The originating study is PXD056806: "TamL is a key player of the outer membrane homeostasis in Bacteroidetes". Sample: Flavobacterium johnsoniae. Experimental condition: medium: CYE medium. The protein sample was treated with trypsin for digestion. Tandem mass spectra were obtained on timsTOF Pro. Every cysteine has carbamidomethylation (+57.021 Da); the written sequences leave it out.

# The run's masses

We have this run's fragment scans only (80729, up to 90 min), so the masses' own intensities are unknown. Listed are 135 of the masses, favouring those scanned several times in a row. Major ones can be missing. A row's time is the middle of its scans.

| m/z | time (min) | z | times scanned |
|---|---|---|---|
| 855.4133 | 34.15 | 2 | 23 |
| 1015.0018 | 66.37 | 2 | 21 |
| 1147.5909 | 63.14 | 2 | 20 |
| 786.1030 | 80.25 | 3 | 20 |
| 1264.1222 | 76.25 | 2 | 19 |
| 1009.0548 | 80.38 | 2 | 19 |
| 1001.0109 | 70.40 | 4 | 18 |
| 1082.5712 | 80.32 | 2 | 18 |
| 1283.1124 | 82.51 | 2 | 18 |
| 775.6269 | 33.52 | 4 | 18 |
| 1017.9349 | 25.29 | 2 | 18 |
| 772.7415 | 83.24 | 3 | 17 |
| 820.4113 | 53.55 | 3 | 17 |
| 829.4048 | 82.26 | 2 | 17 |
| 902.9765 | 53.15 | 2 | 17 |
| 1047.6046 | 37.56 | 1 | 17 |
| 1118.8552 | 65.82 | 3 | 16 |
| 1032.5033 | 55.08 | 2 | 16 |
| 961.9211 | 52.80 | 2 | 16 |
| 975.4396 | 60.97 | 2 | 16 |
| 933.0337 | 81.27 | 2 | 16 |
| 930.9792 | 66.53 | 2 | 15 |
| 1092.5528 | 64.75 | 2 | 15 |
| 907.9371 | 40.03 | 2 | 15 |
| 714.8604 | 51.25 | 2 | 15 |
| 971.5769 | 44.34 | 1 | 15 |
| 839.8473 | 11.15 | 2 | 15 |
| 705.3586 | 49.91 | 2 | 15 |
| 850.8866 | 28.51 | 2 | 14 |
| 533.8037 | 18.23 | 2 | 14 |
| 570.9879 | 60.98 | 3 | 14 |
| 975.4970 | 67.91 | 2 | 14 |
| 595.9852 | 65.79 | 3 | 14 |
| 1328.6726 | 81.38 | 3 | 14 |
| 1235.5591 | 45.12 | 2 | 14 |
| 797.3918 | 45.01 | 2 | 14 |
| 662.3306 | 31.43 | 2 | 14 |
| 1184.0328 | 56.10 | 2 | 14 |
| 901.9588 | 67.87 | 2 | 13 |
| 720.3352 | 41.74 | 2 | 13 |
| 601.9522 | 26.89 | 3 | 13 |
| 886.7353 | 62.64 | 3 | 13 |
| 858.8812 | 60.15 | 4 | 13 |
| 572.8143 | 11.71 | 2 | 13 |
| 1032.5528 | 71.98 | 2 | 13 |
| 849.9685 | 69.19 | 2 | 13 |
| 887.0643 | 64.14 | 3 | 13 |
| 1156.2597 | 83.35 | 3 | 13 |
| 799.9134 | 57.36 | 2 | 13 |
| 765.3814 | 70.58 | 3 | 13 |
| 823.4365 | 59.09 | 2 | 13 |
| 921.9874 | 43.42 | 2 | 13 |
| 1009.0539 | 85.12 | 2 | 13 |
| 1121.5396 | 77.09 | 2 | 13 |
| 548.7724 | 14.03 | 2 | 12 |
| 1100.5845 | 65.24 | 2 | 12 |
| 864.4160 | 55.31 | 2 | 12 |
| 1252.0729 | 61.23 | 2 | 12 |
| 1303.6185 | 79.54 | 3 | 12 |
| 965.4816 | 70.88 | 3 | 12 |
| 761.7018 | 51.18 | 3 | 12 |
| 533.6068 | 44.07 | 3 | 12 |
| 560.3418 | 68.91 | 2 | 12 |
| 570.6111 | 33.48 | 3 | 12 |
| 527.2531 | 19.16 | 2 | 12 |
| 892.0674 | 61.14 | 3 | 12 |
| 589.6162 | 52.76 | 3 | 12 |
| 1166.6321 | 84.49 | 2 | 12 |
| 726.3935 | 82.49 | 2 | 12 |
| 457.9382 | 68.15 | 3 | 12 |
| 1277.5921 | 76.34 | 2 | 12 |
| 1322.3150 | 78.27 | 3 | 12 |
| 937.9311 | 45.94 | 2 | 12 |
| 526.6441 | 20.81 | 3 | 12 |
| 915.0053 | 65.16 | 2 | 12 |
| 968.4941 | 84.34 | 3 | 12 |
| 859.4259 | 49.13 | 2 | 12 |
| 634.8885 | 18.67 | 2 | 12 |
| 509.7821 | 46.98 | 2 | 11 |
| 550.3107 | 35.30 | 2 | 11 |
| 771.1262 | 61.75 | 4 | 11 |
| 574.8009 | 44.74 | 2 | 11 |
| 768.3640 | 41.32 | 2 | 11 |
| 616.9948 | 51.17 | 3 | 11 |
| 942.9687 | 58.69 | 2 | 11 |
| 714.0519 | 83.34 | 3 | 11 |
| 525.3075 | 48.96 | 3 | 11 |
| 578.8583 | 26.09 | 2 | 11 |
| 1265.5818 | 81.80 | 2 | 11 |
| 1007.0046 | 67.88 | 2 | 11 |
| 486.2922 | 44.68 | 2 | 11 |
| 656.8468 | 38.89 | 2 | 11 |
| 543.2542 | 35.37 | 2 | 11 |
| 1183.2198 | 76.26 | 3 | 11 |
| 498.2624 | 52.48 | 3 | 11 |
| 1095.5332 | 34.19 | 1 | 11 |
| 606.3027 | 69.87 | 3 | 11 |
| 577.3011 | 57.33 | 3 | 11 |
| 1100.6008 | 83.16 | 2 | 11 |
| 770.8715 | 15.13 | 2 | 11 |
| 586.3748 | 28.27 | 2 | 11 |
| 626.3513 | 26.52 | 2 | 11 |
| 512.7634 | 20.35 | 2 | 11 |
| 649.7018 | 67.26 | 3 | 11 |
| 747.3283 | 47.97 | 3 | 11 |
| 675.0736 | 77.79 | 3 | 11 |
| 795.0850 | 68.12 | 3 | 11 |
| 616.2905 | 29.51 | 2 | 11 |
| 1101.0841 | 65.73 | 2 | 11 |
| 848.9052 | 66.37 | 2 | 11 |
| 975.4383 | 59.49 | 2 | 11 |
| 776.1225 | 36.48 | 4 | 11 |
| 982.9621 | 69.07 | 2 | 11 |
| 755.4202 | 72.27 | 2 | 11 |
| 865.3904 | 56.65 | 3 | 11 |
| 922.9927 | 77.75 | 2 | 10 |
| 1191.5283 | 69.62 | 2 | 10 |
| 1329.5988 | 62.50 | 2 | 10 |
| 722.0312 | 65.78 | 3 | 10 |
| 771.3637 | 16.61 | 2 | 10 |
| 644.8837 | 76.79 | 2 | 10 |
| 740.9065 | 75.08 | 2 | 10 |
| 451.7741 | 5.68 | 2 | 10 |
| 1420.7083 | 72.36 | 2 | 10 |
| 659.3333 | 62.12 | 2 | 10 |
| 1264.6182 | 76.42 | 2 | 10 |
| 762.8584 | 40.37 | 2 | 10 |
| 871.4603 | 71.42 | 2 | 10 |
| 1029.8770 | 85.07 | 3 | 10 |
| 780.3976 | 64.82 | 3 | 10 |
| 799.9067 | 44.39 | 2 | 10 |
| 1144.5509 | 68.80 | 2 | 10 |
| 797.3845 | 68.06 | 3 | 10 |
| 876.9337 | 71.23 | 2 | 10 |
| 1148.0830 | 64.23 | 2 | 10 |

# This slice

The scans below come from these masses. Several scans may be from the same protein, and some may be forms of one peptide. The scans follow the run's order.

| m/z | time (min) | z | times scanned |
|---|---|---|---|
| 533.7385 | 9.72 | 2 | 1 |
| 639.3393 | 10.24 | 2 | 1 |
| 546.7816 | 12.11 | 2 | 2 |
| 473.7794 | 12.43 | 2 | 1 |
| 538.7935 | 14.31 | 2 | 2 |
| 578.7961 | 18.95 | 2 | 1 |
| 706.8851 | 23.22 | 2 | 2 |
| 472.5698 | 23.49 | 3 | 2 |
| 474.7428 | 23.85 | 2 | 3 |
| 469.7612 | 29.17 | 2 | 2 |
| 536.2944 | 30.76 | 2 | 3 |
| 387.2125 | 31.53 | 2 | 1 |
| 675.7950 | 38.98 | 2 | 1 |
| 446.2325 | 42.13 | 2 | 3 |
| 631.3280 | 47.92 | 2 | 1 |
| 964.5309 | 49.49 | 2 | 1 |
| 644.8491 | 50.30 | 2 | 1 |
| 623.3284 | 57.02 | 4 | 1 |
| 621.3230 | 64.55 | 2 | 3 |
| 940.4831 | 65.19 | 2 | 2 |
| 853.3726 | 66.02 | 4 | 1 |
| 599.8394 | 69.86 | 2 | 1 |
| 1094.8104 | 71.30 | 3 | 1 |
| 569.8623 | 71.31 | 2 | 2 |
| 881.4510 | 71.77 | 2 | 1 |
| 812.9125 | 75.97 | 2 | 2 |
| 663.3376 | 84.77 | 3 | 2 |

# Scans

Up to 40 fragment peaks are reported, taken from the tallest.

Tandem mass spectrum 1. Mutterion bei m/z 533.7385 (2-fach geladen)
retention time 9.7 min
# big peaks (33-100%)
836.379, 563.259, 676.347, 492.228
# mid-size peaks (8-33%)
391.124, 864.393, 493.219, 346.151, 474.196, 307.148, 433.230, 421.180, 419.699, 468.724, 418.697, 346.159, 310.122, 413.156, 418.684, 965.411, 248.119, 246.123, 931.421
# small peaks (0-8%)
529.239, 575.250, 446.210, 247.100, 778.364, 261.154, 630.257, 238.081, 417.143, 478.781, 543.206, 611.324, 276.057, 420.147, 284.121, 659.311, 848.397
What each peak is: 261.154 y2 +NK, 421.180 y3 +C, 492.228 y4 +A, 563.259 y5 +A, 676.347 y6 +L, 836.379 y7 +C, 418.697 y7^2, 965.411 y8 +E, 391.124 b3 +TEC, 575.250 b5 +LA, 659.311 y6-NH3
Assignment: TECLAACNK, 0.99
From: RagB/SusD domain protein (Fjoh_1212, A5FKM3)

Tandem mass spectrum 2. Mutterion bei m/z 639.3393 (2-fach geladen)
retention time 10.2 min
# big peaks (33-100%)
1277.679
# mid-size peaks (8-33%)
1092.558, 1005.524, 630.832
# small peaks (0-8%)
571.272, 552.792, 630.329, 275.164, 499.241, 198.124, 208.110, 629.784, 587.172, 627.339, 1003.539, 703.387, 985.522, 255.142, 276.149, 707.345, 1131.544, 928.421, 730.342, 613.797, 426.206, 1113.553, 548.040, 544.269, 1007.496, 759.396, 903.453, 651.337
What each peak is: 651.337 y5, 1005.524 y8 +PEK, 1092.558 y9 +S, 627.339 b6, 903.453 b8 +EF, 255.142 b3-H2O, 1113.553 b10-H2O, 630.329 parent-H2O^2, 630.832 parent-NH3^2, 1277.679 parent
Assignment: GKSPEKEFVEK, 0.90
From: Hypothetical lipoprotein (Fjoh_4206, A5FC53)

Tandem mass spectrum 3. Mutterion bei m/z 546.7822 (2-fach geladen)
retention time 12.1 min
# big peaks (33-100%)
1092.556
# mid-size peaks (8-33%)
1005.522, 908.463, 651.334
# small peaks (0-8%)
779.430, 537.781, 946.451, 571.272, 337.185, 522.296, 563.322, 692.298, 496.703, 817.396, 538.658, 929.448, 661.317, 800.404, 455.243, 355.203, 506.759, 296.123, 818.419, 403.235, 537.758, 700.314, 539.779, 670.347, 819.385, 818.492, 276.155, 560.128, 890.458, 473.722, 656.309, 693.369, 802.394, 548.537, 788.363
What each peak is: 276.155 y2 +EK, 522.296 y4 +FV, 651.334 y5 +E, 779.430 y6 +K, 908.463 y7 +E, 1005.522 y8 +P, 571.272 b5, 946.451 b8 +FVE, 890.458 y7-H2O, 296.123 b3-H2O, 537.781 parent-H2O^2, 1092.556 parent
Assignment: SPEKEFVEK, 0.99
From: Hypothetical lipoprotein (Fjoh_4206, A5FC53)

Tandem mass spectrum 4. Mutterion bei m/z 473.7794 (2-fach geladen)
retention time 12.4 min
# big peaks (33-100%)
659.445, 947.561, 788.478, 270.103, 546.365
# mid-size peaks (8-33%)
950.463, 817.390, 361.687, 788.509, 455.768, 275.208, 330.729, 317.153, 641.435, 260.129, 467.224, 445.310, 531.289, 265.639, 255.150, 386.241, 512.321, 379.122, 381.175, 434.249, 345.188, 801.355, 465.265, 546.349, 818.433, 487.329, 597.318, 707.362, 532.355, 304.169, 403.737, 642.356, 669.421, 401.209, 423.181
What each peak is: 275.208 y2 +KK, 445.310 y4 +GI, 546.365 y5 +T, 659.445 y6 +L, 788.478 y7 +E, 401.209 b4, 641.435 y6-H2O, 386.241 y7-NH3^2, 260.129 a3, 465.265 parent-NH3^2
Assignment: GTELTGIKK, 0.99
From: AMP-dependent synthetase and ligase (Fjoh_4728, A5FAN8)

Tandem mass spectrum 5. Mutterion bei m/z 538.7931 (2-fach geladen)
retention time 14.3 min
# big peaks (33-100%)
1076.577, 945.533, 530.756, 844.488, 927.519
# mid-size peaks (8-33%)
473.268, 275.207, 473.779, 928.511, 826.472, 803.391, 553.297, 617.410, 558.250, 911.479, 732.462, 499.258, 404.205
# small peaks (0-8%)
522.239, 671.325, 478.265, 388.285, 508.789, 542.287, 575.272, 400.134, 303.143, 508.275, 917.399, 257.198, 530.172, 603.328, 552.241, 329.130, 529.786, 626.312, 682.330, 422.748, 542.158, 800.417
What each peak is: 275.207 y2 +KK, 388.285 y3 +L, 844.488 y7, 422.748 y7^2, 945.533 y8 +T, 473.268 y8^2, 257.198 y2-H2O, 826.472 y7-H2O, 927.519 y8-H2O, 928.511 y8-NH3, 329.130 b3-H2O, 529.786 parent-H2O^2, 1076.577 parent
Assignment: MTNNDILKK, 0.99
From: Uncharacterized protein (Fjoh_2166, A5FHW7)

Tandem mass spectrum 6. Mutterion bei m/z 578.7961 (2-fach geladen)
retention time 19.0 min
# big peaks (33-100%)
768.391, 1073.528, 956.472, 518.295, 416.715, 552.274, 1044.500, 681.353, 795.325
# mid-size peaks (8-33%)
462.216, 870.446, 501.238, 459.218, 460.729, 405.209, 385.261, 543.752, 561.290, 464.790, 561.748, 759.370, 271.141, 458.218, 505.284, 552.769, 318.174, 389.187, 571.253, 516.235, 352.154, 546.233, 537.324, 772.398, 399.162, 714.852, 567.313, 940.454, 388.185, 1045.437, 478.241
What each peak is: 318.174 y3 +NGK, 405.209 y4 +S, 518.295 y5 +I, 681.353 y6 +Y, 768.391 y7 +S, 956.472 y9 +ST, 388.185 y4-NH3, 458.218 b5-H2O
Assignment: ISSTSYISNGK, 0.99
From: Hypothetical lipoprotein (Fjoh_4268, A5FBZ6)

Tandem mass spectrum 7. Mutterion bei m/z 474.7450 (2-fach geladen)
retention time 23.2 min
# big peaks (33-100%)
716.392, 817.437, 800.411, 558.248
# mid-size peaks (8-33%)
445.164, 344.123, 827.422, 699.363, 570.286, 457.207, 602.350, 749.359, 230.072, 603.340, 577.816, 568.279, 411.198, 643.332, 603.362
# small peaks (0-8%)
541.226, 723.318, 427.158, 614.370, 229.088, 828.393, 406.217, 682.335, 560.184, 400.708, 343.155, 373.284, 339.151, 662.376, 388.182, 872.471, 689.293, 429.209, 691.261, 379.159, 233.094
What each peak is: 373.284 y3 +ILK, 602.350 y5 +ND, 716.392 y6 +N, 817.437 y7 +T, 233.094 b2 +MT, 689.293 b6, 699.363 y6-NH3, 800.411 y7-NH3, 400.708 y7-NH3^2, 445.164 internal TNND, 457.207 internal NNDI
Assignment: MTNNDILK, 0.99
From: Uncharacterized protein (Fjoh_2166, A5FHW7)

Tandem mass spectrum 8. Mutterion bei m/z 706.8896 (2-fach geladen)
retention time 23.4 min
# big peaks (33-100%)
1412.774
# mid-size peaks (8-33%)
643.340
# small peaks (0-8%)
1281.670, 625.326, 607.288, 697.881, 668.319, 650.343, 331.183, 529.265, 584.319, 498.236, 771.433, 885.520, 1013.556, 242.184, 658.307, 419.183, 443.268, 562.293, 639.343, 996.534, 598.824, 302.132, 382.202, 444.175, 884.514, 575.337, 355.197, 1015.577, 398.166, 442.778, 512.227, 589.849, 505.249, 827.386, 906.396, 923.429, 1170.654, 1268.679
What each peak is: 643.340 y6, 771.433 y7 +K, 884.514 y8 +I, 1013.556 y9 +E, 650.343 y12^2 +NTA, 529.265 b5, 996.534 y9-NH3, 584.319 y11-H2O^2, 1281.670 y12-H2O, 382.202 b4-H2O, 512.227 b5-NH3, 625.326 b6-NH3, 697.881 parent-H2O^2, 1412.774 parent, 302.132 internal TAE, 398.166 internal PNGE
Assignment: LNTAEIKPNGEVK, 0.90
From: Candidate beta-glycosidase Glycoside hydrolase family 3 (Fjoh_2042, A5FI94)

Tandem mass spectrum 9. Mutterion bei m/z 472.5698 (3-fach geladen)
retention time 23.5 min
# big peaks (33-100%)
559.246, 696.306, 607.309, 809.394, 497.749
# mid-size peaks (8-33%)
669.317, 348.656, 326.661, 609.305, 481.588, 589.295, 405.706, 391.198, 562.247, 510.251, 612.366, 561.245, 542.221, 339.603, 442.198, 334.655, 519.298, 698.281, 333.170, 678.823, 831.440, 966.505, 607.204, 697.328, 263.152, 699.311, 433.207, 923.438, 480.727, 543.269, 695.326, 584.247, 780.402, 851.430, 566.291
What each peak is: 510.251 y4, 607.309 y5 +P, 559.246 b5, 696.306 b6 +H, 348.656 b6^2, 809.394 b7 +L, 589.295 y5-H2O, 542.221 b5-NH3
Assignment: SAREDHLPSFEK, 0.90
From: Candidate beta-glycosidase Glycoside hydrolase family 3 (Fjoh_2042, A5FI94)

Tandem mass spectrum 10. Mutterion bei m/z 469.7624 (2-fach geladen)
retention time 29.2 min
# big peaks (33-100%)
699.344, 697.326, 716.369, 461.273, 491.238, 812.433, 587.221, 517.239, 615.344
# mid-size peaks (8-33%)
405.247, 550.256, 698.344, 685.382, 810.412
What each peak is: 697.326 y5, 810.412 y6 +I, 405.247 b3 +KIY, 517.239 y4-NH3
Assignment: KIYMLDR, 0.95
From: Hypothetical lipoprotein (Fjoh_4206, A5FC53)

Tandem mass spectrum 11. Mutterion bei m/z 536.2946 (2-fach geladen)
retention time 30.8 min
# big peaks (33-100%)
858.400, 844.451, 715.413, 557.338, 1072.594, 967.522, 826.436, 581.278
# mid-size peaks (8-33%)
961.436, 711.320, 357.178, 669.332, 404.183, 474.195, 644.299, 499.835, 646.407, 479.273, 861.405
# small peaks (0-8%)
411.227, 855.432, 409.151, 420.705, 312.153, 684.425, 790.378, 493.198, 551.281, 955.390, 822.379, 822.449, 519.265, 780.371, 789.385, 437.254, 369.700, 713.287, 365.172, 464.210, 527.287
What each peak is: 557.338 y5, 715.413 y7 +GT, 844.451 y8 +E, 479.273 y9^2 +L, 357.178 b3 +NLE, 826.436 y8-H2O, 527.287 parent-H2O^2
Assignment: NLEGTPALTR, 0.90
From: Candidate beta-glycosidase Glycoside hydrolase family 3 (Fjoh_2042, A5FI94)

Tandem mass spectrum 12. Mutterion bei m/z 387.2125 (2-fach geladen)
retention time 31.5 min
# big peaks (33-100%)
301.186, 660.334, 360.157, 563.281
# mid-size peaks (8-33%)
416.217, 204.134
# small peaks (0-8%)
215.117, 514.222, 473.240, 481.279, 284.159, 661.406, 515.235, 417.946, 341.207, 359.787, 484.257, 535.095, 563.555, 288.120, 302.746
What each peak is: 204.134 y2 +GK, 301.186 y3 +P, 416.217 y4 +D, 563.281 y5 +F, 660.334 y6 +P, 473.240 b4, 284.159 y3-NH3, 360.157 internal PFD
Assignment: IPFDPGK, 0.99
From: AMP-dependent synthetase and ligase (Fjoh_4728, A5FAN8)

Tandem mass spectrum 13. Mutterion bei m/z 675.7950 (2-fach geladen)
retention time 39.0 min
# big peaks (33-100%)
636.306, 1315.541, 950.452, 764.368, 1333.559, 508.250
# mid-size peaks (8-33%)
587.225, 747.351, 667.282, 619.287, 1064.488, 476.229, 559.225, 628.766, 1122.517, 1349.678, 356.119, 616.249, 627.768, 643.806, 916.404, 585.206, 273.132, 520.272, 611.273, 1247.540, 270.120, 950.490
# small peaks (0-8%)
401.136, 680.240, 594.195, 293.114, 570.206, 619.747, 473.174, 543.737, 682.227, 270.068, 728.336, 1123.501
What each peak is: 508.250 y4, 636.306 y5 +Q, 764.368 y6 +Q, 950.452 y7 +W, 1064.488 y8 +N, 401.136 b4, 587.225 b5 +W, 619.287 y5-NH3, 747.351 y6-NH3, 270.068 b3-NH3, 559.225 a5, 667.282 parent-NH3^2, 473.174 internal DGNW
Assignment: NDGNWQQDFAR, 0.99
From: RagB/SusD domain protein (Fjoh_1212, A5FKM3)

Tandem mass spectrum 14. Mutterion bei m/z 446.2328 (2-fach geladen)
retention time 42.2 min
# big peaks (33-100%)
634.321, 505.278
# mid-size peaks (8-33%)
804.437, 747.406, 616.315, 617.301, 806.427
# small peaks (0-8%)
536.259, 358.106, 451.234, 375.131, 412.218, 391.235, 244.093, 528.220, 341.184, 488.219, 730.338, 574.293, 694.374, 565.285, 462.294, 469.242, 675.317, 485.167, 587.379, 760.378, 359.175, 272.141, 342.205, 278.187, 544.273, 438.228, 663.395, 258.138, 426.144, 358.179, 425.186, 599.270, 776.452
What each peak is: 391.235 y3 +MLK, 505.278 y4 +N, 634.321 y5 +E, 747.406 y6 +I, 804.437 y7 +G, 616.315 y5-H2O, 617.301 y5-NH3, 244.093 internal EN, 359.175 internal NML, 375.131 internal ENM, 488.219 internal IENM
Assignment: SGIENMLK, 0.99
From: Fe-S cluster biogenesis protein NfuA, 4Fe-4S-binding domain (SAMN05444388_101237, A0A1M5G3D3)

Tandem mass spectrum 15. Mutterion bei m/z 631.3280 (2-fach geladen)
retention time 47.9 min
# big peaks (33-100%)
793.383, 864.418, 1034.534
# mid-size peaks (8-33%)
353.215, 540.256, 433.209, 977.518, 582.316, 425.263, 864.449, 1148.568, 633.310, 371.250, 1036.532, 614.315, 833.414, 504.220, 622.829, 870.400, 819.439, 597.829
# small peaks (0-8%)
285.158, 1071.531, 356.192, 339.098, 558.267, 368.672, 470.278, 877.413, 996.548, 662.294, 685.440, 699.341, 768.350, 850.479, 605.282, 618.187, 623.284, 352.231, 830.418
What each peak is: 793.383 y7, 864.418 y8 +A, 977.518 y9 +I, 1034.534 y10 +G, 1148.568 y11 +N, 285.158 b3 +ING, 622.829 parent-NH3^2, 356.192 internal NGIA
Assignment: INGIAPDTFGTR, 0.90
From: Hypothetical lipoprotein (Fjoh_4268, A5FBZ6)

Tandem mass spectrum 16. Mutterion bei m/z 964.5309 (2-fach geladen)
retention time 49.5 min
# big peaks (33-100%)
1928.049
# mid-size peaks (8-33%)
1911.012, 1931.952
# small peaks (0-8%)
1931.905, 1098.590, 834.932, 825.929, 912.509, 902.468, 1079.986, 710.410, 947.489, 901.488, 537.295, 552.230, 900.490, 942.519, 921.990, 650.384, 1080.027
What each peak is: 710.410 y7, 912.509 y9 +TT, 1098.590 y11 +GE, 900.490 y17^2, 834.932 b16^2, 650.384 b6-NH3, 825.929 b16-H2O^2, 1928.049 parent
Assignment: KQPITVYGETTPNPAALK, 0.90
From: Fe-S cluster biogenesis protein NfuA, 4Fe-4S-binding domain (SAMN05444388_101237, A0A1M5G3D3)

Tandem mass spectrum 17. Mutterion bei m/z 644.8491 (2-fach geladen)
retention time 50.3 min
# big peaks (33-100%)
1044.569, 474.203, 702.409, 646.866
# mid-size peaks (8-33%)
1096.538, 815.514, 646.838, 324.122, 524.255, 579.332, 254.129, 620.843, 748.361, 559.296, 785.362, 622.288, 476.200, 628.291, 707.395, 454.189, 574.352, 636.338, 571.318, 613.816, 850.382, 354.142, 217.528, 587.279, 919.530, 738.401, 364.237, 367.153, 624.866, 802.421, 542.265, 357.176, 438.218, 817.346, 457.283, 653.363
What each peak is: 574.352 y5, 702.409 y6 +Q, 815.514 y7 +L, 1044.569 y9 +ND, 579.332 y10^2 +I, 474.203 b4, 587.279 b5 +L, 636.338 parent-NH3^2, 357.176 internal DLQ
Assignment: MINDLQTNVIK, 0.99
From: Candidate beta-glycosidase Glycoside hydrolase family 3 (Fjoh_2042, A5FI94)

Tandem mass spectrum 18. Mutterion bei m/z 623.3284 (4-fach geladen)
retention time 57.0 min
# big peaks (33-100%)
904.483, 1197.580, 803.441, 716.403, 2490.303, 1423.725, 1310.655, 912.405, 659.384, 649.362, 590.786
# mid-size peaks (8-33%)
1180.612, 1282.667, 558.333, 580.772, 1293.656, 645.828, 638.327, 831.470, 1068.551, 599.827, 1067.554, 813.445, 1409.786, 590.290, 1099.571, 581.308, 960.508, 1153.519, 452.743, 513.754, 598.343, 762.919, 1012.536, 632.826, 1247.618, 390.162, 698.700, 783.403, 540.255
What each peak is: 558.333 y5, 659.384 y6 +T, 716.403 y7 +G, 803.441 y8 +S, 904.483 y9 +T, 452.743 y9^2, 1067.554 y10 +Y, 1180.612 y11 +I, 581.308 b5, 912.405 b8 +TDD, 1197.580 b11 +LAT, 1310.655 b12 +I, 1423.725 b13 +I, 540.255 b10-NH3^2, 590.290 b11-H2O^2, 590.786 b11-NH3^2, 1293.656 b12-NH3, 1282.667 a12, 1068.551 y10 iso1
Assignment: KDSIHTDDLATIIYTSGTTGRPK, 0.90
From: AMP-dependent synthetase and ligase (Fjoh_4728, A5FAN8)

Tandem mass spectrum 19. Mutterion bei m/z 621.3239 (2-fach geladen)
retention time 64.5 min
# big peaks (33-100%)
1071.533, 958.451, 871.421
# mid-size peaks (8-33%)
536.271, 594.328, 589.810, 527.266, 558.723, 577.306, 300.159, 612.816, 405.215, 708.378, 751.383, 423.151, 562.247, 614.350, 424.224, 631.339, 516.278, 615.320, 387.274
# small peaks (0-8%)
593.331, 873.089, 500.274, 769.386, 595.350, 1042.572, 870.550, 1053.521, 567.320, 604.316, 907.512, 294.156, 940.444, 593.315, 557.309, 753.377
What each peak is: 593.331 y5, 871.421 y7 +YD, 958.451 y8 +S, 1071.533 y9 +L, 536.271 y9^2, 405.215 y3-H2O, 940.444 y8-H2O, 1053.521 y9-H2O, 527.266 y9-H2O^2, 516.278 b5-H2O, 612.816 parent-NH3^2
Assignment: AVLSYDLGFEK, 0.90
From: DUF3325 domain-containing protein (BKM63_07210, A0A1J7BVE1)

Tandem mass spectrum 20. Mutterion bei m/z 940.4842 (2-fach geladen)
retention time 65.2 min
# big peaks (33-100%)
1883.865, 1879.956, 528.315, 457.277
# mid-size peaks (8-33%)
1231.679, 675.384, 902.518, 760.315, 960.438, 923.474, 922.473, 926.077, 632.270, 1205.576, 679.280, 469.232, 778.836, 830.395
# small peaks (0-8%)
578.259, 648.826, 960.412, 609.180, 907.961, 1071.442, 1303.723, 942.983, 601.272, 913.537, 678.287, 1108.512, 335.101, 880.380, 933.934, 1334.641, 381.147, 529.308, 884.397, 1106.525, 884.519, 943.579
What each peak is: 457.277 y4, 528.315 y5 +A, 675.384 y6 +F, 902.518 y8 +QV, 1231.679 y11 +ETV, 578.259 b5, 1106.525 b10, 1205.576 b11 +V, 632.270 b6-NH3, 760.315 b7-H2O, 960.438 b9-H2O, 1334.641 b12-H2O, 1879.956 parent
Assignment: TSNFQAETVQVFAPVNK, 0.90
From: Hypothetical lipoprotein (Fjoh_4268, A5FBZ6)

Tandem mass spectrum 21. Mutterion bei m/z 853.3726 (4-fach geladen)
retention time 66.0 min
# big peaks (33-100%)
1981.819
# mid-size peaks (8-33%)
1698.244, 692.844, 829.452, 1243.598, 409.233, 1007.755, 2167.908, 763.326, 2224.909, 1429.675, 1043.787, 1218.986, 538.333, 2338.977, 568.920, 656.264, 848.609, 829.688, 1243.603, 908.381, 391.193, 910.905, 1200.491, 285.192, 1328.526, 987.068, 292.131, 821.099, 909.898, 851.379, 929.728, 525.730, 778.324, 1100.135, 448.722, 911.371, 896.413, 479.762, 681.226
What each peak is: 409.233 y3 +PHR, 909.898 y15^2, 1981.819 y16 +Y, 2167.908 y17 +W, 2224.909 y18 +G, 2338.977 y19 +N, 285.192 b3 +KGV, 538.333 b6 +PGV, 829.452 b9 +GYA, 1243.603 b14, 1429.675 b15 +W, 778.324 y13-NH3^2, 1218.986 y20-NH3^2, 910.905 b18-H2O^2, 1200.491 b23-H2O^2, 292.131 internal GYA
Assignment: KGVPGVGYAGADNGWYDMNCMSSDEQVIPHR, 0.90
From: RagB/SusD domain protein (Fjoh_1212, A5FKM3)

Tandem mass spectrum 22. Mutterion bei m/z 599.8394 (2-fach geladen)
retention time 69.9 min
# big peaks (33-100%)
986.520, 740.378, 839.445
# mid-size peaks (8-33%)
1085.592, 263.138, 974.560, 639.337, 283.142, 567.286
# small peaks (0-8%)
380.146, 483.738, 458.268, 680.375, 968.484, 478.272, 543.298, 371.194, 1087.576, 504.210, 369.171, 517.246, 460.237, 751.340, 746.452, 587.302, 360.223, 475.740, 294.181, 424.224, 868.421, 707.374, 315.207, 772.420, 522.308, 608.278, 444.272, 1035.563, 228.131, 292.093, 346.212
What each peak is: 639.337 y5, 740.378 y6 +T, 839.445 y7 +V, 986.520 y8 +F, 1085.592 y9 +V, 543.298 y9^2, 360.223 b3 +LVF, 458.268 y4-H2O, 346.212 internal VFV, 380.146 internal TYD
Assignment: LVFVTYDLTK, 0.99
From: DoxX protein (SAMN05444388_10477, A0A1M5M9B8)

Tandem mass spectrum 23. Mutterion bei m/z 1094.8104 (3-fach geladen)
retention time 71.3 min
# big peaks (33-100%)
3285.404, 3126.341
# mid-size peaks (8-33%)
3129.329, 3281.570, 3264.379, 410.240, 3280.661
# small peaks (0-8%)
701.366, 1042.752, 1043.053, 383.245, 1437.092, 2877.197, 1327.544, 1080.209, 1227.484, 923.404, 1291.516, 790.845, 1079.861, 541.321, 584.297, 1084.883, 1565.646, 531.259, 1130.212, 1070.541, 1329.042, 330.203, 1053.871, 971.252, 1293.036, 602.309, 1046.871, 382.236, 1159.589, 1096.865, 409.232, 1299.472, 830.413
What each peak is: 409.232 y3 +PHR, 584.297 y10^2, 1227.484 y20^2, 1291.516 y22^2 +GA, 1437.092 y25^2 +GYA, 3126.341 y28 +PGV, 410.240 b5, 701.366 b8 +GYA
Assignment: GVPGVGYAGADNGWYDMNCMSSDEQVIPHR, 0.60
From: RagB/SusD domain protein (Fjoh_1212, A5FKM3), if the peptide is right

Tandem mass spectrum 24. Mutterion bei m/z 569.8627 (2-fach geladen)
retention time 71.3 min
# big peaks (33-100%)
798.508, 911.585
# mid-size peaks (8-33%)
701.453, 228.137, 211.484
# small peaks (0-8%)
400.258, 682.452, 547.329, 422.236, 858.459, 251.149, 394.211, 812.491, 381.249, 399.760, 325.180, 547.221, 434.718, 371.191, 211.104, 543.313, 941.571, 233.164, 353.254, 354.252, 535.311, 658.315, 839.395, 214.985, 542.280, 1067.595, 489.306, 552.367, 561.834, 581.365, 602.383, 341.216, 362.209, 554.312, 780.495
What each peak is: none made
Assignment: none found

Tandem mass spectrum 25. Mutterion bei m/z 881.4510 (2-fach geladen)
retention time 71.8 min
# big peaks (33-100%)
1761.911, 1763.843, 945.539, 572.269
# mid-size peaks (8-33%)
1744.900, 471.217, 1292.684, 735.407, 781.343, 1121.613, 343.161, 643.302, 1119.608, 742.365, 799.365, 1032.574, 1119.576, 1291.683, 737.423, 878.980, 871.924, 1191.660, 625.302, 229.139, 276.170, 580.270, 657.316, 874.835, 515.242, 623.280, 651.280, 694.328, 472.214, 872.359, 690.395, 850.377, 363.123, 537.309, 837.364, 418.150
What each peak is: 735.407 y6, 945.539 y8 +PL, 1032.574 y9 +S, 1119.608 y10 +S, 1291.683 y12 +TA, 343.161 b3 +NID, 471.217 b4 +Q, 572.269 b5 +T, 643.302 b6 +A, 276.170 y2-H2O, 625.302 b6-H2O, 799.365 b8-H2O, 1761.911 parent, 1292.684 y12 iso1
Assignment: NIDQTASSPLAQELFK, 0.90
From: Fe-S cluster biogenesis protein NfuA, 4Fe-4S-binding domain (SAMN05444388_101237, A0A1M5G3D3)

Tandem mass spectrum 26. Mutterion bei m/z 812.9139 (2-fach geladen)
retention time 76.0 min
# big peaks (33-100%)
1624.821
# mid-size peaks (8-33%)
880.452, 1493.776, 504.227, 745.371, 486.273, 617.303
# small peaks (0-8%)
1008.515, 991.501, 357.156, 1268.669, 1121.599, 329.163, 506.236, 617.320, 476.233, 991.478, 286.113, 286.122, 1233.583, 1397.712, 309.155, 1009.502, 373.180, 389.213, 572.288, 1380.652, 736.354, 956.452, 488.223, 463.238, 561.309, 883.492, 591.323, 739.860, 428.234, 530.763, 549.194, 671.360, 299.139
What each peak is: 880.452 y7, 1008.515 y8 +Q, 1121.599 y9 +I, 561.309 y9^2, 1268.669 y10 +F, 1493.776 y13 +PGA, 286.122 b3 +MPG, 357.156 b4 +A, 504.227 b5 +F, 745.371 b7 +IQ, 991.478 y8-NH3, 329.163 a4, 476.233 a5, 1624.821 parent, 486.273 internal FIQP
Assignment: MPGAFIQPNFEFVK, 0.99
From: AMP-dependent synthetase and ligase (Fjoh_4728, A5FAN8)

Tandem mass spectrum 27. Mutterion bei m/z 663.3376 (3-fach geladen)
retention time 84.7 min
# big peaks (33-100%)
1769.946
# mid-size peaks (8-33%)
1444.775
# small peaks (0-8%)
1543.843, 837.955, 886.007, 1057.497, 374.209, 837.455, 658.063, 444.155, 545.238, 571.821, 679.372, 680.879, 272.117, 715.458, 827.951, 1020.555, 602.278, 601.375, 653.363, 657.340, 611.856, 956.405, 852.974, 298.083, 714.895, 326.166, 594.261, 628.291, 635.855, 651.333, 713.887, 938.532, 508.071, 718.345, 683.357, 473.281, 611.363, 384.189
What each peak is: 374.209 y3 +QAR, 473.281 y4 +V, 601.375 y5 +K, 571.821 y10^2, 635.855 y11^2 +Q, 679.372 y12^2 +S, 1444.775 y13 +S, 1543.843 y14 +V, 1769.946 y16 +PE, 444.155 b4, 713.887 y13-H2O^2, 827.951 y15-H2O^2, 628.291 internal PEVSSQ
Assignment: GCPEVSSQALEDLKVQAR as its M+1 isotope, 0.90
From: OmpA/MotB domain protein (Fjoh_0697, A5FM39)

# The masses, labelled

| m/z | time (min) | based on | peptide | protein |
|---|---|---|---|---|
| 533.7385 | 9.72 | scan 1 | TECLAACNK | RagB/SusD domain protein (A5FKM3) |
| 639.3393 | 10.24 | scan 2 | GKSPEKEFVEK | Hypothetical lipoprotein (A5FC53) |
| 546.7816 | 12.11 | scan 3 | SPEKEFVEK | Hypothetical lipoprotein (A5FC53) |
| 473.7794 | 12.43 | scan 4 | GTELTGIKK | AMP-dependent synthetase and ligase (A5FAN8) |
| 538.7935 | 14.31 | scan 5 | MTNNDILKK | Uncharacterized protein (A5FHW7) |
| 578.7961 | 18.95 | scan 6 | ISSTSYISNGK | Hypothetical lipoprotein (A5FBZ6) |
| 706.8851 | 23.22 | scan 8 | LNTAEIKPNGEVK | Candidate beta-glycosidase Glycoside hydrolase family 3 (A5FI94) |
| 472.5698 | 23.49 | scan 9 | SAREDHLPSFEK | Candidate beta-glycosidase Glycoside hydrolase family 3 (A5FI94) |
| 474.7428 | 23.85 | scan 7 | MTNNDILK | Uncharacterized protein (A5FHW7) |
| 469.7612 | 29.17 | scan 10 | KIYMLDR | Hypothetical lipoprotein (A5FC53) |
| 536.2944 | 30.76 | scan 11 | NLEGTPALTR | Candidate beta-glycosidase Glycoside hydrolase family 3 (A5FI94) |
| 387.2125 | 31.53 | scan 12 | IPFDPGK | AMP-dependent synthetase and ligase (A5FAN8) |
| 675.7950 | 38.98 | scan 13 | NDGNWQQDFAR | RagB/SusD domain protein (A5FKM3) |
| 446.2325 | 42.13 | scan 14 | SGIENMLK | Fe-S cluster biogenesis protein NfuA, 4Fe-4S-binding domain (A0A1M5G3D3) |
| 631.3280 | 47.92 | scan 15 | INGIAPDTFGTR | Hypothetical lipoprotein (A5FBZ6) |
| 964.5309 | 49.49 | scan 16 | KQPITVYGETTPNPAALK | Fe-S cluster biogenesis protein NfuA, 4Fe-4S-binding domain (A0A1M5G3D3) |
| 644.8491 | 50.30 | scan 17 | MINDLQTNVIK | Candidate beta-glycosidase Glycoside hydrolase family 3 (A5FI94) |
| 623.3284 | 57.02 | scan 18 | KDSIHTDDLATIIYTSGTTGRPK | AMP-dependent synthetase and ligase (A5FAN8) |
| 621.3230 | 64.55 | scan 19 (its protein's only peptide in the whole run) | AVLSYDLGFEK | DUF3325 domain-containing protein (A0A1J7BVE1) (rests on one peptide) |
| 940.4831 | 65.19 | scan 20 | TSNFQAETVQVFAPVNK | Hypothetical lipoprotein (A5FBZ6) |
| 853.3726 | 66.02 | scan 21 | KGVPGVGYAGADNGWYDMNCMSSDEQVIPHR | RagB/SusD domain protein (A5FKM3) |
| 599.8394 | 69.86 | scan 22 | LVFVTYDLTK | DoxX protein (A0A1M5M9B8) |
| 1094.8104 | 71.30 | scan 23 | GVPGVGYAGADNGWYDMNCMSSDEQVIPHR (uncertain) | RagB/SusD domain protein (A5FKM3), if the peptide is right |
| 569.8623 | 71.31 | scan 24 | unknown | - |
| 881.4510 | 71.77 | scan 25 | NIDQTASSPLAQELFK | Fe-S cluster biogenesis protein NfuA, 4Fe-4S-binding domain (A0A1M5G3D3) |
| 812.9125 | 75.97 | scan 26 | MPGAFIQPNFEFVK | AMP-dependent synthetase and ligase (A5FAN8) |
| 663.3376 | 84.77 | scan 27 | GCPEVSSQALEDLKVQAR as its M+1 isotope | OmpA/MotB domain protein (A5FM39) |

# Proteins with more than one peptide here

- Scans 1, 13 and 21: 3 peptides of RagB/SusD domain protein (Fjoh_1212, A5FKM3). These scans cover residues 61-102 and 241-249 of its 502 residues. Scan 23 may belong here too.
- Scans 2, 3 and 10: 3 peptides of Hypothetical lipoprotein (Fjoh_4206, A5FC53). These scans cover residues 87-97 and 138-144 of its 161 residues.
- Scans 4, 12, 18 and 26: 4 peptides of AMP-dependent synthetase and ligase (Fjoh_4728, A5FAN8). These scans cover residues 167-189, 209-215, 282-290 and 492-505 of its 592 residues.
- Scans 5 and 7: 2 peptides of Uncharacterized protein (Fjoh_2166, A5FHW7). These scans cover residues 1-9 of its 154 residues.
- Scans 6, 15 and 20: 3 peptides of Hypothetical lipoprotein (Fjoh_4268, A5FBZ6). These scans cover residues 116-132, 201-212 and 306-316 of its 412 residues.
- Scans 8, 9, 11 and 17: 4 peptides of Candidate beta-glycosidase Glycoside hydrolase family 3 (Fjoh_2042, A5FI94). These scans cover residues 99-109, 246-257, 507-516 and 778-790 of its 886 residues.
- Scans 14, 16 and 25: 3 peptides of Fe-S cluster biogenesis protein NfuA, 4Fe-4S-binding domain (SAMN05444388_101237, A0A1M5G3D3). These scans cover residues 109-126, 142-157 and 283-290 of its 305 residues.